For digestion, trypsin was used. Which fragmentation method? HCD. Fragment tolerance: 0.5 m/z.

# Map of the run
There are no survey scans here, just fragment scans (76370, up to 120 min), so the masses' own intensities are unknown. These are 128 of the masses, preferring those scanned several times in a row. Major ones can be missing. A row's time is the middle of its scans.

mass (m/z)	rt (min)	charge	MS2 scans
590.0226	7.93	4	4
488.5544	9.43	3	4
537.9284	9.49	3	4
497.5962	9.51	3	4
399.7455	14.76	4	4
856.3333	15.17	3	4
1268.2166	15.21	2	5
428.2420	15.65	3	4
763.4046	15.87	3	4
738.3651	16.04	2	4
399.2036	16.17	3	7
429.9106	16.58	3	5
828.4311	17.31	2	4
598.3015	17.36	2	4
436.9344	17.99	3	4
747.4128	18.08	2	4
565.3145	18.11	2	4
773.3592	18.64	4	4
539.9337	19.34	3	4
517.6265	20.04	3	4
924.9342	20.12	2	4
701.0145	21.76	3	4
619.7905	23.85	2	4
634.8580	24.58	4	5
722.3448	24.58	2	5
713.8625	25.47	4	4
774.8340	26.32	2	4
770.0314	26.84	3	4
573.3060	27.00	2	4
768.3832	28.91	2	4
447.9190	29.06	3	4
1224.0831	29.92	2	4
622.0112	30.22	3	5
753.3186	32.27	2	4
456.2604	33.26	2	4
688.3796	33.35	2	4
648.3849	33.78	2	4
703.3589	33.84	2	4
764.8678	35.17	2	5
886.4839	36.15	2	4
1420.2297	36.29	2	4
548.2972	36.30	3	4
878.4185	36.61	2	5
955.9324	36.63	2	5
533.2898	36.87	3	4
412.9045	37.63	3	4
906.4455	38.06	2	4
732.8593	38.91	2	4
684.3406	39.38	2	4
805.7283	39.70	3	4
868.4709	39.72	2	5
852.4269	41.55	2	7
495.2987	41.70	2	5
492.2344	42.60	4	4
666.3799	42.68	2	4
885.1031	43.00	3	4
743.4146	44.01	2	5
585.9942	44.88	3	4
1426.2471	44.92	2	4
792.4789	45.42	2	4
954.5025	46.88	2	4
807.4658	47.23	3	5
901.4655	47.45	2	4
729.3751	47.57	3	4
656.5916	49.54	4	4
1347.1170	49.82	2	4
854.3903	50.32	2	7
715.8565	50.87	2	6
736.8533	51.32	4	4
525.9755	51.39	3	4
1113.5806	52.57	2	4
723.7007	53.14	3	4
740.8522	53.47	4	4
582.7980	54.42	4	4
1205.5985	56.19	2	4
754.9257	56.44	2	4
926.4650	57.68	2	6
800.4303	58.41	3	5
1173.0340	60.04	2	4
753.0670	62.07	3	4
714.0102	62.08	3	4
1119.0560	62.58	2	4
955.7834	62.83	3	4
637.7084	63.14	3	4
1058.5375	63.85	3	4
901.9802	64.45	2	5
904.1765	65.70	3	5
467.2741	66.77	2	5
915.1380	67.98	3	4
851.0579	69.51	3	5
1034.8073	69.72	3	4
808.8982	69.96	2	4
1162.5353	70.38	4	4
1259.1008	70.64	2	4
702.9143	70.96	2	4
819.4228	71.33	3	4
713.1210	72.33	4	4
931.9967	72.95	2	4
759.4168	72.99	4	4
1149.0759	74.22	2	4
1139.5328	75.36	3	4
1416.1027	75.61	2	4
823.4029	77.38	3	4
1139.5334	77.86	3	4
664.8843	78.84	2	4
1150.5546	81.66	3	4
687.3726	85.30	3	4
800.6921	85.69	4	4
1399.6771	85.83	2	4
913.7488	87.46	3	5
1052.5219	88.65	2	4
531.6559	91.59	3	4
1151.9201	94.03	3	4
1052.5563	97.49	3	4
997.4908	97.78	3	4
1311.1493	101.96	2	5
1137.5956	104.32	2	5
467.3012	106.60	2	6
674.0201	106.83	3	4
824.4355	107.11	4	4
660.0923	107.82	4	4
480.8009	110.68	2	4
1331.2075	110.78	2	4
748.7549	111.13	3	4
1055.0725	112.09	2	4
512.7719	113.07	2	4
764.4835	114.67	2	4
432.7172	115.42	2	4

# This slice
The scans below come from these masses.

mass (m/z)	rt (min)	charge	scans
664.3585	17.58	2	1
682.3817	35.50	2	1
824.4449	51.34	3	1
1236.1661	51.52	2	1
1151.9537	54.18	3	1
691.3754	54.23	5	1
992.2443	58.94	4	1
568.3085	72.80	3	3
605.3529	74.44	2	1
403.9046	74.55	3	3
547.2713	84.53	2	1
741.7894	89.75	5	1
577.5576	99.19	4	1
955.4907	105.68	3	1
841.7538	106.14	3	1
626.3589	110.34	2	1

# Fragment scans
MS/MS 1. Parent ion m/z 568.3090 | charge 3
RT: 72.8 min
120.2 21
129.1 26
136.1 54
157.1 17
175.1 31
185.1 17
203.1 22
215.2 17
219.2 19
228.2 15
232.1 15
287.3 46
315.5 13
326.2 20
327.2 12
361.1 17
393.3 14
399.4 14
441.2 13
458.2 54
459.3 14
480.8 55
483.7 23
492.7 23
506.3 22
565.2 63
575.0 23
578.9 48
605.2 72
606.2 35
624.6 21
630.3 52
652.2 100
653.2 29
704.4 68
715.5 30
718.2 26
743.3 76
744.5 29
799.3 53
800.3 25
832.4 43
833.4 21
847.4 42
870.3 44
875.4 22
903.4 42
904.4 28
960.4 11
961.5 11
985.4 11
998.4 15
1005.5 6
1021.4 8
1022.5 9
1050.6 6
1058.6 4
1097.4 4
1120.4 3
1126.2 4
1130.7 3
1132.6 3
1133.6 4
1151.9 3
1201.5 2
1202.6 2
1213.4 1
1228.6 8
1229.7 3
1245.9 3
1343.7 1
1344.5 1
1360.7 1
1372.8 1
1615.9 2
Candidates: {"RLATMGLIEM(+15.99)IPWR": 0.99}
Marked peaks: 129.1 is a1+ | 136.1 is b2++ | 157.1 is y1-H2O+ | 175.1 is y1+ | 287.3 is b5++ | 361.1 is y2+ | 441.2 is y3-NH3+ | 458.2 is y3+ | 459.3 is y3+ isotope | 480.8 is y7++ | 630.3 is b6+ | 718.2 is y5+ | 743.3 is b7+ | 744.5 is b7+ isotope | 847.4 is y6+ | 960.4 is y7+ | 985.4 is b9+ | 1130.7 is y9+ | 1132.6 is b10+ | 1228.6 is b11-NH3+ | 1229.7 is b11-NH3+ isotope

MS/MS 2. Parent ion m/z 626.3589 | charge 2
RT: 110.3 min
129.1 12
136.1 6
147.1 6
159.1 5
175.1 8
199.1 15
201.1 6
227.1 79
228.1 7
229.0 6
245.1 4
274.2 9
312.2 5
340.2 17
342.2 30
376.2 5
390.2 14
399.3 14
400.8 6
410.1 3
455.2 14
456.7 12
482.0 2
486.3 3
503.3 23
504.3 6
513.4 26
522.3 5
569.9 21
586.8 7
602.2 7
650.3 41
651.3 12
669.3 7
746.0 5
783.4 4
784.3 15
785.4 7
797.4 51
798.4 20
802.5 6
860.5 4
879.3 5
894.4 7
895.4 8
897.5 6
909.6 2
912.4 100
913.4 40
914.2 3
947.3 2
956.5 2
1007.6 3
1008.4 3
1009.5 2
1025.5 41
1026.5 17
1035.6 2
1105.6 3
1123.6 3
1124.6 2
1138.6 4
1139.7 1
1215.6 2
Candidates: {"(+42.01)-ALLDFFLSRK": 0.99}
Marked peaks: 129.1 is y1-H2O+ | 147.1 is y1+ | 199.1 is a2+ | 227.1 is b2+ | 312.2 is a3+ | 340.2 is b3+ | 390.2 is y3+ | 399.3 is y6++ | 455.2 is b4+ | 456.7 is y7++ | 486.3 is y4-NH3+ | 503.3 is y4+ | 504.3 is y4+ isotope | 513.4 is y8++ | 569.9 is y9++ | 602.2 is b5+ | 650.3 is y5+ | 651.3 is y5+ isotope | 797.4 is y6+ | 798.4 is y6+ isotope | 894.4 is y7-H2O+ | 895.4 is y7-NH3+ | 912.4 is y7+ | 913.4 is y7+ isotope | 1007.6 is y8-H2O+ | 1025.5 is y8+ | 1026.5 is y8+ isotope | 1105.6 is b9+ | 1138.6 is y9+ | 1139.7 is y9+ isotope

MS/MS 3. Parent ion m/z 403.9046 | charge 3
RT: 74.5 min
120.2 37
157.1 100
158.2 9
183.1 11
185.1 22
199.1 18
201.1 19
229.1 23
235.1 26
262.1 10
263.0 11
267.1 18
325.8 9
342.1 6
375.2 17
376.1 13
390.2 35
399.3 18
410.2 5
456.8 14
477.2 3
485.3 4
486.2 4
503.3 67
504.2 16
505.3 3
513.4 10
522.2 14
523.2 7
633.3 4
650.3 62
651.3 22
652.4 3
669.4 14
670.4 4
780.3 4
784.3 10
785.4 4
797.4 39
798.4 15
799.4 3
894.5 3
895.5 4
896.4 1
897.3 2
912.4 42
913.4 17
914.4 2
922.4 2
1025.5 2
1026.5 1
Compared with scan 2, the neutral mass is about 42.01 Da lighter. Recurring here: that scan's y4+, y5+, y6+, y6++, y7+, y7++, y8+ and y8++. Shifted by that mass: that scan's b2+ to 185.1.
Candidates: {"ALLDFFLSRK": 0.99}
Marked peaks: 120.2 is imm. F | 157.1 is a2+ | 185.1 is b2+ | 325.8 is y5++ | 390.2 is y3+ | 399.3 is y6++ | 456.8 is y7++ | 485.3 is y4-H2O+ | 503.3 is y4+ | 504.2 is y4+ isotope | 513.4 is y8++ | 633.3 is y5-NH3+ | 650.3 is y5+ | 651.3 is y5+ isotope | 780.3 is y6-NH3+ | 797.4 is y6+ | 798.4 is y6+ isotope | 894.5 is y7-H2O+ | 895.5 is y7-NH3+ | 896.4 is y7-NH3+ isotope | 912.4 is y7+ | 913.4 is y7+ isotope | 1025.5 is y8+ | 1026.5 is y8+ isotope

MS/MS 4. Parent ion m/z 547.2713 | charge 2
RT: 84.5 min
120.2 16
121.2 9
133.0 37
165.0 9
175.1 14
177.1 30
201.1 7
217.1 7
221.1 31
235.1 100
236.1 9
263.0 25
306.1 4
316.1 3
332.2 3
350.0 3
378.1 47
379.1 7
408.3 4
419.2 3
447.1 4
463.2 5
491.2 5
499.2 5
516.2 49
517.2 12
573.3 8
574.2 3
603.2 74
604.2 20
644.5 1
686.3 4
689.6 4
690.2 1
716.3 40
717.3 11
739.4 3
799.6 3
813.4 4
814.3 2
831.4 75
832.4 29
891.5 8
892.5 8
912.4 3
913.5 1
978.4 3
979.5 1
Candidates: {"DFDILEWR": 0.99}
Marked peaks: 120.2 is imm. F | 175.1 is y1+ | 235.1 is a2+ | 263.0 is b2+ | 378.1 is b3+ | 379.1 is b3+ isotope | 463.2 is a4+ | 491.2 is b4+ | 603.2 is y4+ | 716.3 is y5+ | 717.3 is y5+ isotope | 813.4 is y6-H2O+ | 831.4 is y6+ | 832.4 is y6+ isotope | 891.5 is a7+ | 978.4 is y7+ | 979.5 is y7+ isotope

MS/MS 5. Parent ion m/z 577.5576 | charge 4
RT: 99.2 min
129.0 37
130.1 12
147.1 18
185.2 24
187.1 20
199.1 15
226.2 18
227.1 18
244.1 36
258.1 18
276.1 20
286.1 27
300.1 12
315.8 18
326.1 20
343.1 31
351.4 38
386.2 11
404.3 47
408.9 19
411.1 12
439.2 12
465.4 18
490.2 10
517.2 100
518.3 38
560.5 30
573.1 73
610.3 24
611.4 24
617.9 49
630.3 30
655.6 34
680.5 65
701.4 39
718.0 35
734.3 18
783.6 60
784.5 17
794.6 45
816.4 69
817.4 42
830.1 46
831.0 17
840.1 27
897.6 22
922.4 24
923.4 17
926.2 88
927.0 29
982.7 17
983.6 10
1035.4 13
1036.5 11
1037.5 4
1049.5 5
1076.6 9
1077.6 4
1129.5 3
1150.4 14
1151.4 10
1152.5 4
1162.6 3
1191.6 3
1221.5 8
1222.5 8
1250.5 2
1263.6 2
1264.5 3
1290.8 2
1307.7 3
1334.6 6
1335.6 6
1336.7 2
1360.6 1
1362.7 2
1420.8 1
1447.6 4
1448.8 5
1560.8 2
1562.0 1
Candidates: {"QDVLGDLM(+15.99)SRNFVDAIIKEK": 0.99}
Marked peaks: 129.0 is y1-H2O+ | 147.1 is y1+ | 227.1 is b2-NH3+ | 244.1 is b2+ | 258.1 is y2-H2O+ | 276.1 is y2+ | 315.8 is y5++ | 326.1 is b3-NH3+ | 343.1 is b3+ | 351.4 is y6++ | 386.2 is y3-H2O+ | 404.3 is y3+ | 408.9 is y7++ | 517.2 is y4+ | 518.3 is y4+ isotope | 560.5 is y14+++ | 573.1 is precursor-H2O++++ | 610.3 is b6-H2O+ | 617.9 is y16+++ | 630.3 is y5+ | 655.6 is y17+++ | 701.4 is y6+ | 783.6 is y13++ | 816.4 is y7+ | 817.4 is y7+ isotope | 926.2 is y16++

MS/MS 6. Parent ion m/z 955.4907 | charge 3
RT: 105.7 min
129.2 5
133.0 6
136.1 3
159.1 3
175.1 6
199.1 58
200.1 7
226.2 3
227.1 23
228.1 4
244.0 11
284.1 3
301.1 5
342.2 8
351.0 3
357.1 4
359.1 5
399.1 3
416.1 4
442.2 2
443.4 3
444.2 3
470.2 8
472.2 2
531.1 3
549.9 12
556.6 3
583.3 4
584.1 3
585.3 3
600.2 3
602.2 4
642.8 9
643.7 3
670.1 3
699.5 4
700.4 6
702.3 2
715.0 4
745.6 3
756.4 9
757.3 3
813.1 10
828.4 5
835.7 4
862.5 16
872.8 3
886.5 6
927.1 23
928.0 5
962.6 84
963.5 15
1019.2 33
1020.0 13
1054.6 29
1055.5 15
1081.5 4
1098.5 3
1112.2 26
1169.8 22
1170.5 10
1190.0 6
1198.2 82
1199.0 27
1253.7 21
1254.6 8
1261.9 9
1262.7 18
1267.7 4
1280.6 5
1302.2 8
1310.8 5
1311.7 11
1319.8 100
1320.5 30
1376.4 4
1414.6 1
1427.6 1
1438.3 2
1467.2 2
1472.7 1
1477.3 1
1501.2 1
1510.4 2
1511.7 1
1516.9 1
Candidates: {"LIDQGDDAIAEVLNLWPDADRQQLR": 0.99}
Marked peaks: 159.1 is imm. W | 175.1 is y1+ | 199.1 is a2+ | 227.1 is b2+ | 342.2 is b3+ | 416.1 is y3+ | 470.2 is b4+ | 549.9 is y9++ | 642.8 is y10++ | 699.5 is y11++ | 700.4 is y5+ | 756.4 is y12++ | 813.1 is y13++ | 828.4 is b8+ | 862.5 is y14++ | 886.5 is y7+ | 927.1 is y15++ | 962.6 is y16++ | 1019.2 is y17++ | 1054.6 is y18++ | 1081.5 is y9-NH3+ | 1098.5 is y9+ | 1112.2 is y19++ | 1169.8 is y20++ | 1198.2 is y21++ | 1261.9 is y22++ | 1267.7 is y10-NH3+ | 1319.8 is y23++ | 1376.4 is y24++ | 1511.7 is y12+

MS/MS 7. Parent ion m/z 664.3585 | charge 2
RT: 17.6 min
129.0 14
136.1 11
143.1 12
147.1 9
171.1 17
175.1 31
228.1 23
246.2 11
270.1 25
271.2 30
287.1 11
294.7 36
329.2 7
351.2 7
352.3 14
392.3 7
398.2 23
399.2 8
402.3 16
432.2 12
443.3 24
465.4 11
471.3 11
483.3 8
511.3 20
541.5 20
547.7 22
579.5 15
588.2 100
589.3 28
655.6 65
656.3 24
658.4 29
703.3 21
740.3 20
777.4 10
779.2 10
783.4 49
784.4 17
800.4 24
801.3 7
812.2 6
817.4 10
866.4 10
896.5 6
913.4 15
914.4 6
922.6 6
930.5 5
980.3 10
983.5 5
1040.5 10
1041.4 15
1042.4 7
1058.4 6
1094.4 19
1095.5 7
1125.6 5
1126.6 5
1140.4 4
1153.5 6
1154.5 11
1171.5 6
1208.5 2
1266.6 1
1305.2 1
Candidates: {"GLVQINN(+0.98)GERAR": 0.99}
Marked peaks: 143.1 is a2+ | 171.1 is b2+ | 175.1 is y1+ | 228.1 is y2-H2O+ | 246.2 is y2+ | 270.1 is b3+ | 352.3 is y6++ | 398.2 is b4+ | 399.2 is b4+ isotope | 402.3 is y3+ | 483.3 is a5+ | 511.3 is b5+ | 579.5 is y10++ | 588.2 is y5+ | 589.3 is y5+ isotope | 655.6 is precursor-H2O++ | 703.3 is y6+ | 740.3 is b7+ | 800.4 is y7-NH3+ | 801.3 is y7-NH3+ isotope | 817.4 is y7+ | 913.4 is y8-NH3+ | 914.4 is y8-NH3+ isotope | 930.5 is y8+ | 1040.5 is y9-H2O+ | 1041.4 is y9-NH3+ | 1042.4 is y9-NH3+ isotope | 1058.4 is y9+ | 1140.4 is y10-NH3+ | 1153.5 is b11+

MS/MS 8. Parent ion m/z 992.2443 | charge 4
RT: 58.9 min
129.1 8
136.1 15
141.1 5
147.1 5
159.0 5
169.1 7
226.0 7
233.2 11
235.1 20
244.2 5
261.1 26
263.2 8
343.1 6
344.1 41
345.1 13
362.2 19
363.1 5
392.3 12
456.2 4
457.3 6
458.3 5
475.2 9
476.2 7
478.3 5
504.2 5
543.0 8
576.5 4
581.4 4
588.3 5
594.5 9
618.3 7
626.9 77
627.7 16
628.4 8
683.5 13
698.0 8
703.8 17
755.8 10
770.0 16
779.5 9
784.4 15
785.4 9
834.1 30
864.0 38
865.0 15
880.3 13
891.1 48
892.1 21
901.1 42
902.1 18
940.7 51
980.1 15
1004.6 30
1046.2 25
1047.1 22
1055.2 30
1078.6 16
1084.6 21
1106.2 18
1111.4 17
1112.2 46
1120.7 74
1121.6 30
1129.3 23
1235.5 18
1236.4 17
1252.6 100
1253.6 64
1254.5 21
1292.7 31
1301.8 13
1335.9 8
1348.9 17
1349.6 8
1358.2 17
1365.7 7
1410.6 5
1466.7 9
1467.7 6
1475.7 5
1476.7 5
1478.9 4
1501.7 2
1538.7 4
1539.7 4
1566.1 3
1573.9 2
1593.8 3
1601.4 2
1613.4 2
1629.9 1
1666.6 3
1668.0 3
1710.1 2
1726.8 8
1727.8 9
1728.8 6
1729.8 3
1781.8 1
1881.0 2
Candidates: {"YVEVHRPLSAEEQQNVQTMPYTLPAGFTQFKDNK": 0.99}
Marked peaks: 129.1 is y1-H2O+ | 136.1 is imm. Y | 147.1 is y1+ | 235.1 is a2+ | 261.1 is y2+ | 263.2 is b2+ | 392.3 is b3+ | 504.2 is y4+ | 543.0 is y9++ | 626.9 is y11++ | 628.4 is b5+ | 683.5 is y12++ | 703.8 is b18+++ | 770.0 is b13++ | 779.5 is y6+ | 784.4 is b6+ | 785.4 is b6+ isotope | 834.1 is b14++ or b21+++ | 864.0 is y15++ | 880.3 is y7+ | 891.1 is b15++ | 940.7 is b16++ | 980.1 is y17++ | 1004.6 is b17++ | 1046.2 is b18-H2O++ | 1055.2 is b18++ | 1084.6 is y9+ | 1106.2 is b29+++ | 1111.4 is b19-H2O++ | 1120.7 is b19++ | 1235.5 is y32+++ or y11-NH3+ | 1252.6 is y11+ | 1253.6 is y11+ isotope | 1365.7 is y12+ | 1410.6 is b12+ | 1466.7 is y13+ | 1467.7 is y13+ isotope | 1538.7 is b13+ | 1539.7 is b13+ isotope | 1629.9 is y14+ | 1666.6 is b14+ | 1726.8 is y15+ | 1727.8 is y15+ isotope

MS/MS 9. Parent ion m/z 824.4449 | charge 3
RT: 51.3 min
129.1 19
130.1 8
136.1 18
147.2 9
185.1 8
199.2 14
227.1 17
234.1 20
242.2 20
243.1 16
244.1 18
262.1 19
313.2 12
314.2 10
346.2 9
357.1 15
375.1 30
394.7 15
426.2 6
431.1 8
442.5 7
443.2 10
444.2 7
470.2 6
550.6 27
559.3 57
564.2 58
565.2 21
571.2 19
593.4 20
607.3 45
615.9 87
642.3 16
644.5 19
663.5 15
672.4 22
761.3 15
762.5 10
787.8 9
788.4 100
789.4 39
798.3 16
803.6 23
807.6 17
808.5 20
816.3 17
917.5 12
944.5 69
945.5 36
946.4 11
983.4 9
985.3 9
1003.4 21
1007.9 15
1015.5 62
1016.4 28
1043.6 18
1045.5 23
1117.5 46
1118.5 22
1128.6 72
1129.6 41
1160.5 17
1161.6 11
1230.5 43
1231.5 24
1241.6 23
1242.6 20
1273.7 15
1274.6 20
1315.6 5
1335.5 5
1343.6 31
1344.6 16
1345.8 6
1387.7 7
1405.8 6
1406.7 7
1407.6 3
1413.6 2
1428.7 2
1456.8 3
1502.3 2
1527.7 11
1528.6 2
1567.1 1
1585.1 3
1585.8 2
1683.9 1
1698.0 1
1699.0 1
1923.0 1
Candidates: {"GDFRITANQNLIIAGVPESEKAK": 0.99}
Marked peaks: 129.1 is y1-H2O+ | 147.2 is y1+ | 346.2 is y3+ | 394.7 is y7++ | 559.3 is b10++ | 571.2 is b5-H2O+ or y16+++ | 615.9 is b11++ | 663.5 is b12-H2O++ | 672.4 is b12++ | 761.3 is b7+ | 788.4 is y7+ | 789.4 is y7+ isotope | 944.5 is y9+ | 945.5 is y9+ isotope | 1003.4 is b9+ | 1015.5 is y10+ | 1016.4 is y10+ isotope | 1117.5 is b10+ | 1118.5 is b10+ isotope | 1128.6 is y11+ | 1129.6 is y11+ isotope | 1230.5 is b11+ | 1231.5 is b11+ isotope | 1241.6 is y12+ | 1242.6 is y12+ isotope | 1315.6 is a12+ | 1343.6 is b12+ | 1344.6 is b12+ isotope | 1456.8 is b13+ | 1527.7 is b14+ | 1528.6 is b14+ isotope | 1683.9 is b16+

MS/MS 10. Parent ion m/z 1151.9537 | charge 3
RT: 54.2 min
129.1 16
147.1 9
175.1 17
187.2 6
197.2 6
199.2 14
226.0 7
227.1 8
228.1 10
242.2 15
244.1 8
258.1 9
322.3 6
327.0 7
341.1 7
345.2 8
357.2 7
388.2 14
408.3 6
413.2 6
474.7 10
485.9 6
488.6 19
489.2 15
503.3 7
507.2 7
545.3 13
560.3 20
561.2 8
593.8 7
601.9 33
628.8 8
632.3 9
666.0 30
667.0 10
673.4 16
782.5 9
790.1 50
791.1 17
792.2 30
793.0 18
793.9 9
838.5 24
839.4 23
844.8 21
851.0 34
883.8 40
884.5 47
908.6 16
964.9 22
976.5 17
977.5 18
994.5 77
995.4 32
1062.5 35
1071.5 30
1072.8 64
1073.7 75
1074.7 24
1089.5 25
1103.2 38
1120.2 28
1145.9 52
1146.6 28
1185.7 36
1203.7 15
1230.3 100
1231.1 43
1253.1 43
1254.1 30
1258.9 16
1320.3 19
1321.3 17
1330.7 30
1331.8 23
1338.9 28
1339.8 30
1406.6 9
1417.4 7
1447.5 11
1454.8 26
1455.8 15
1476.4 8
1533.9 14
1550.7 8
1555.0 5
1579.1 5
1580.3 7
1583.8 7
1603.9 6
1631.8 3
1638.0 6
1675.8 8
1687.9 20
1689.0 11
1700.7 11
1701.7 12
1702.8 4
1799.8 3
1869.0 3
Candidates: {"RTSPQVLGHILKPGTTESGALSLDPSHIGDLQK via the M+1 peak": 0.75}
Marked peaks: 129.1 is a1+ or y1-H2O+ | 147.1 is y1+ | 258.1 is b2+ | 345.2 is b3+ | 388.2 is y3+ | 503.3 is y4+ | 545.3 is b10++ | 560.3 is y5+ | 561.2 is y5+ isotope | 601.9 is b11++ | 666.0 is b12++ | 673.4 is y6+ | 782.5 is b7+ | 883.8 is y17++ | 908.6 is b17++ | 977.5 is y9-NH3+ | 994.5 is y9+ | 995.4 is y9+ isotope | 1062.5 is y21++ | 1071.5 is b10-H2O+ | 1072.8 is b21++ | 1089.5 is b10+ | 1103.2 is b32+++ | 1145.9 is precursor-H2O+++ | 1185.7 is b11-NH3+ | 1230.3 is b24++ | 1330.7 is b12+ | 1331.8 is b12+ isotope | 1447.5 is b28++ | 1550.7 is y15+ | 1555.0 is y30++ | 1638.0 is y16+

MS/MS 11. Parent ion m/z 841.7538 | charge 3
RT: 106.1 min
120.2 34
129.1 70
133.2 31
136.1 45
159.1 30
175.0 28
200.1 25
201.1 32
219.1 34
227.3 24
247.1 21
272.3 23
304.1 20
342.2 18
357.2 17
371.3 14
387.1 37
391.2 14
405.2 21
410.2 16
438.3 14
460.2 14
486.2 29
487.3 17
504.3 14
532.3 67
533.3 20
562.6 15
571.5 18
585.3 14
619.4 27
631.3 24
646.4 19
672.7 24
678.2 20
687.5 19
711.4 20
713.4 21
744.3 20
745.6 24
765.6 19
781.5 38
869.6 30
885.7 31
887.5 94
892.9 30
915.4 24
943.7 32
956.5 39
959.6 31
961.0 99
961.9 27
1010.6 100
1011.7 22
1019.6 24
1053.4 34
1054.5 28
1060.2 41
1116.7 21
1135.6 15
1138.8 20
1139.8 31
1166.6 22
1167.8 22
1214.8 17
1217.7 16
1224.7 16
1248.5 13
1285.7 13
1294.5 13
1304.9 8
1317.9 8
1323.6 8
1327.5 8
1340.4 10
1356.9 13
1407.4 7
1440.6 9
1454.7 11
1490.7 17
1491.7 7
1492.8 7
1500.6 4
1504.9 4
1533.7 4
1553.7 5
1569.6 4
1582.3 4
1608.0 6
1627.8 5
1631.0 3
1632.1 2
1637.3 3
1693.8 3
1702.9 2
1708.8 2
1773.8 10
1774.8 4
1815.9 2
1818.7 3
Candidates: {"DMGTVVFPDAPVKIFLDASSEER": 0.99}
Marked peaks: 120.2 is imm. F | 175.0 is y1+ | 219.1 is a2+ | 247.1 is b2+ | 304.1 is y2+ or b3+ | 387.1 is b4-H2O+ | 405.2 is b4+ | 486.2 is b5-H2O+ | 504.3 is b5+ | 585.3 is b6-H2O+ | 678.2 is y6+ | 781.5 is y14++ | 887.5 is y16++ | 961.0 is y17++ | 1010.6 is y18++ | 1053.4 is y9+ | 1054.5 is y9+ isotope | 1060.2 is y19++ | 1166.6 is y10+ | 1294.5 is y11+ | 1490.7 is y13+ | 1491.7 is y13+ isotope | 1773.8 is y16+ | 1774.8 is y16+ isotope

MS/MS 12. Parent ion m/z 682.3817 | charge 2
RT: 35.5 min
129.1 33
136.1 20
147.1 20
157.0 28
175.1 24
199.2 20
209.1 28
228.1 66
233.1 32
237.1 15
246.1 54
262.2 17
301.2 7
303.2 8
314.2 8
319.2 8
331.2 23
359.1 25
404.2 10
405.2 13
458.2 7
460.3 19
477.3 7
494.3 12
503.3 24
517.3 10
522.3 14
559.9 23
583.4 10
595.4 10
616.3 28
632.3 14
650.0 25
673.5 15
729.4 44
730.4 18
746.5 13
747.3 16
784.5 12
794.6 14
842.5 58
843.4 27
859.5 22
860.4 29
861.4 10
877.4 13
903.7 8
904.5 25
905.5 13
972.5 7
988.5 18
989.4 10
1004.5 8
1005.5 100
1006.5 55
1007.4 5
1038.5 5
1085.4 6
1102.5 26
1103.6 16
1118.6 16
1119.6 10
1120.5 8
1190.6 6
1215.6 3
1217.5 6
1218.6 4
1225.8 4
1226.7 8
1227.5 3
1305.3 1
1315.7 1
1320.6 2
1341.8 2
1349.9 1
Candidates: {"SSAIYLLRPTN(+0.98)K": 0.98}
Marked peaks: 129.1 is y1-H2O+ | 136.1 is imm. Y | 147.1 is y1+ or a2+ | 157.0 is b2-H2O+ | 175.1 is b2+ | 228.1 is b3-H2O+ | 246.1 is b3+ | 262.2 is y2+ | 331.2 is a4+ | 359.1 is b4+ | 460.3 is y4+ | 494.3 is a5+ | 503.3 is y8++ | 522.3 is b5+ | 559.9 is y9++ | 595.4 is y10++ | 616.3 is y5+ | 673.5 is precursor-H2O++ | 729.4 is y6+ | 842.5 is y7+ | 843.4 is y7+ isotope | 904.5 is b8+ | 905.5 is b8+ isotope | 988.5 is y8-NH3+ | 989.4 is y8-NH3+ isotope | 1005.5 is y8+ | 1006.5 is y8+ isotope | 1085.4 is b10-NH3+ | 1102.5 is b10+ | 1103.6 is b10+ isotope | 1118.6 is y9+ | 1119.6 is y9+ isotope | 1217.5 is b11+ | 1218.6 is b11+ isotope

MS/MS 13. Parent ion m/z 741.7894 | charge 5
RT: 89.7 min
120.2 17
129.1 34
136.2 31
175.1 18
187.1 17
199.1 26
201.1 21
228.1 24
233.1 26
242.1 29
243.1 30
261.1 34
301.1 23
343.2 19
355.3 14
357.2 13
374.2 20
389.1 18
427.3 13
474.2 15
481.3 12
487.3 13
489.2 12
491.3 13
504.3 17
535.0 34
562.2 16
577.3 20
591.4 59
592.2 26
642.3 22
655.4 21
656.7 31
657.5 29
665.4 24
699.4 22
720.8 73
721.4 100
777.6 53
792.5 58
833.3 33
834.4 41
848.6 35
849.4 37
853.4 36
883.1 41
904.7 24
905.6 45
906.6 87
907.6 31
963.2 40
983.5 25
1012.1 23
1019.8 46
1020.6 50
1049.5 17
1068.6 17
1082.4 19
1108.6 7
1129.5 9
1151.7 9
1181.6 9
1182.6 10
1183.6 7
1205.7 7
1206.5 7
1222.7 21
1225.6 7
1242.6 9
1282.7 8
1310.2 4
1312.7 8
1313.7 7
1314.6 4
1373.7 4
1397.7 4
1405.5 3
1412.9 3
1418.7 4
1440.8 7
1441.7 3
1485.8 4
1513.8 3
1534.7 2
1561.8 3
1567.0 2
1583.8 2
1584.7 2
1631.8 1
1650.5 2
Candidates: {"KSLIAGHMTEIMQLLNLDLADDSLMETPHRIAK": 0.99}
Marked peaks: 129.1 is y1-H2O+ | 199.1 is b2-NH3+ | 201.1 is y2-NH3+ | 301.1 is a3+ | 487.3 is y4+ | 535.0 is b10++ | 591.4 is b11++ | 642.3 is y17+++ or y11++ | 656.7 is b12++ | 699.4 is y12++ | 720.8 is b13++ | 721.4 is y6+ | 777.6 is b14++ | 834.4 is b15++ | 906.6 is y16++ | 963.2 is y17++ | 1019.8 is y18++ | 1068.6 is b10+ | 1082.4 is y9+ | 1181.6 is b11+ | 1282.7 is y11+ | 1310.2 is y23-H2O++ | 1312.7 is b12+ | 1313.7 is b12+ isotope | 1397.7 is y12+ | 1440.8 is b13+ | 1441.7 is b13+ isotope | 1583.8 is y14+ | 1584.7 is y14+ isotope

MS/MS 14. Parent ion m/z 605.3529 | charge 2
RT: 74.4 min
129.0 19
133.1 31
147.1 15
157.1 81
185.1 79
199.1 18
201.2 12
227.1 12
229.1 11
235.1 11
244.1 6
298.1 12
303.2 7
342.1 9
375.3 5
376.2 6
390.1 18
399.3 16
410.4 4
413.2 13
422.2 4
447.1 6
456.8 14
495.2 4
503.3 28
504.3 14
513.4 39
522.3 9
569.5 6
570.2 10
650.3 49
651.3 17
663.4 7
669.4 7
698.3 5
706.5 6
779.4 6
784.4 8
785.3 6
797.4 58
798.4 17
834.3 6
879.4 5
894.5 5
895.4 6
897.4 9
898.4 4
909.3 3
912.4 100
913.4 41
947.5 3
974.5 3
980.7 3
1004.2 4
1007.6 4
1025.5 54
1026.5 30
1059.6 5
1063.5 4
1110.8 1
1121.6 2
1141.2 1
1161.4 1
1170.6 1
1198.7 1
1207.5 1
Same neutral mass as scan 3, at another charge and at about the same time. The peaks in common include scan 3's y4+, y5+, y6+, y6++, y7+, y7++, y8+ and y8++.
Candidates: {"ALLDFFLSRK": 0.99}
Marked peaks: 129.0 is y1-H2O+ | 147.1 is y1+ | 157.1 is a2+ | 185.1 is b2+ | 298.1 is b3+ | 303.2 is y2+ | 390.1 is y3+ | 399.3 is y6++ | 413.2 is b4+ | 456.8 is y7++ | 503.3 is y4+ | 513.4 is y8++ | 570.2 is y9++ | 650.3 is y5+ | 651.3 is y5+ isotope | 779.4 is y6-H2O+ | 797.4 is y6+ | 798.4 is y6+ isotope | 879.4 is a8+ | 894.5 is y7-H2O+ | 895.4 is y7-NH3+ | 912.4 is y7+ | 913.4 is y7+ isotope | 1007.6 is y8-H2O+ | 1025.5 is y8+ | 1026.5 is y8+ isotope | 1063.5 is b9+ | 1121.6 is y9-NH3+

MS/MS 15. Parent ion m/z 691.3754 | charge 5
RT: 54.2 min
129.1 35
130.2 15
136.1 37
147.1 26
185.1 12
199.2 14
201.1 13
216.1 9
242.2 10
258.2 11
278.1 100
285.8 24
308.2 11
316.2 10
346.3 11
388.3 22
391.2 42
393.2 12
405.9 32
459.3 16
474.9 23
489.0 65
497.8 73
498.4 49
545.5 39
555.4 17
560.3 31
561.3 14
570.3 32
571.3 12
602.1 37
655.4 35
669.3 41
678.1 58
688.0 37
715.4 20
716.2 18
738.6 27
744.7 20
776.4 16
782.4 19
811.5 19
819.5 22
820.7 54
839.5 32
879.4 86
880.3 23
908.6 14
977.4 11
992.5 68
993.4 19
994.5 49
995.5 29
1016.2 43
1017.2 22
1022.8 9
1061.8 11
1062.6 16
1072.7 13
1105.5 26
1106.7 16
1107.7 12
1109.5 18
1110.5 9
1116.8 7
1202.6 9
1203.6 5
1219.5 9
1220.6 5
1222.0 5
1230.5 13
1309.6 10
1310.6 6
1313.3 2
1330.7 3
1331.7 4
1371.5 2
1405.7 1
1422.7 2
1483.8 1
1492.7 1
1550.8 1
Candidates: {"RTSPQVLGHILKPGTTESGALSLDPSHIGDLQK": 0.99}
Marked peaks: 129.1 is a1+ or y1-H2O+ | 147.1 is y1+ | 258.2 is b2+ | 285.8 is b5++ | 388.3 is y3+ | 405.9 is y7++ | 489.0 is b9++ | 497.8 is y9++ | 545.5 is b10++ | 555.4 is y10++ | 560.3 is y5+ | 561.3 is y5+ isotope | 570.3 is b5+ | 571.3 is b5+ isotope | 602.1 is b11++ | 655.4 is y12++ or y6-H2O+ | 669.3 is b6+ | 678.1 is b20+++ | 688.0 is precursor-H2O^5 | 715.4 is b21+++ | 744.7 is b22+++ | 782.4 is b7+ | 811.5 is a8+ | 819.5 is y16++ | 839.5 is b8+ | 908.6 is b17++ | 977.4 is y9-NH3+ | 994.5 is y9+ | 995.5 is y9+ isotope | 1016.2 is b20++ | 1022.8 is b30+++ | 1061.8 is y21++ | 1072.7 is b21++ | 1109.5 is y10+ | 1110.5 is y10+ isotope | 1202.6 is b11+ | 1203.6 is b11+ isotope | 1230.5 is b24++ or y24-H2O++ | 1309.6 is y12+ | 1310.6 is y12+ isotope | 1330.7 is b12+ | 1422.7 is y13+ | 1550.8 is y15+

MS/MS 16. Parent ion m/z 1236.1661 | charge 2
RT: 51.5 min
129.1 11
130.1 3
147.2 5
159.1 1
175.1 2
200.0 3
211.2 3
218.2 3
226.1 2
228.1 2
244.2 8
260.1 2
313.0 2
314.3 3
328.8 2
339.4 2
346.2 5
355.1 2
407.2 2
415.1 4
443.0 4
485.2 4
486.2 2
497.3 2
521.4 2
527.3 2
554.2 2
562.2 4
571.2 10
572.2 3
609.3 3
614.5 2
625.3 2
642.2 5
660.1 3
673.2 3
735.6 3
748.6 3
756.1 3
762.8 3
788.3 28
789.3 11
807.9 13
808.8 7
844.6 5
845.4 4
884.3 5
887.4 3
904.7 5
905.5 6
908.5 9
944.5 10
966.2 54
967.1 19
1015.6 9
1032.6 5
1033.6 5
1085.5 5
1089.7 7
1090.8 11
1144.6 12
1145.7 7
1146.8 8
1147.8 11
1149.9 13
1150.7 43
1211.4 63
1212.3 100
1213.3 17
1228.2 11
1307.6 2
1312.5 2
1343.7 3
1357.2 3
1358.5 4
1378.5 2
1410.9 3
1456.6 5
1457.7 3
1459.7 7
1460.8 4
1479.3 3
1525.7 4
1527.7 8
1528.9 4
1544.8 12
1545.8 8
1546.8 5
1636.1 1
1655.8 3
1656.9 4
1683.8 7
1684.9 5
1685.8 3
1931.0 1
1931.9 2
The same neutral mass as scan 9, in a different charge state and at about the same time. The peaks in common include that scan's b13+, b14+, b16+, y1+, y3+, y7+, y9+ and y10+.
Candidates: {"GDFRITANQNLIIAGVPESEKAK": 0.90}
Marked peaks: 129.1 is y1-H2O+ | 147.2 is y1+ | 218.2 is y2+ | 346.2 is y3+ | 562.2 is y5+ | 571.2 is b5-H2O+ | 788.3 is y7+ | 789.3 is y7+ isotope | 887.4 is y8+ | 944.5 is y9+ | 1015.6 is y10+ | 1149.9 is y21++ | 1343.7 is b12+ | 1456.6 is b13+ | 1457.7 is b13+ isotope | 1527.7 is b14+ | 1528.9 is b14+ isotope | 1655.8 is a16+ | 1683.8 is b16+ | 1684.9 is b16+ isotope

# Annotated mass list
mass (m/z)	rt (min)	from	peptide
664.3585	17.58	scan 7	GLVQINN(+0.98)GERAR
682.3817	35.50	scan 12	SSAIYLLRPTN(+0.98)K
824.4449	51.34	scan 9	GDFRITANQNLIIAGVPESEKAK
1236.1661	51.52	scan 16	GDFRITANQNLIIAGVPESEKAK
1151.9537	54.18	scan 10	RTSPQVLGHILKPGTTESGALSLDPSHIGDLQK via the M+1 peak (uncertain)
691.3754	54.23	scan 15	RTSPQVLGHILKPGTTESGALSLDPSHIGDLQK
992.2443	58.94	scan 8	YVEVHRPLSAEEQQNVQTMPYTLPAGFTQFKDNK
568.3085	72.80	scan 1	RLATMGLIEM(+15.99)IPWR
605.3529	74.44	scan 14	ALLDFFLSRK
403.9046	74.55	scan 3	ALLDFFLSRK
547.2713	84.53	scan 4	DFDILEWR
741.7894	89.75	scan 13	KSLIAGHMTEIMQLLNLDLADDSLMETPHRIAK
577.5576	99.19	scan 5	QDVLGDLM(+15.99)SRNFVDAIIKEK
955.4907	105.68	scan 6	LIDQGDDAIAEVLNLWPDADRQQLR
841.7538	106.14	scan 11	DMGTVVFPDAPVKIFLDASSEER
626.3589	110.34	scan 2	(+42.01)-ALLDFFLSRK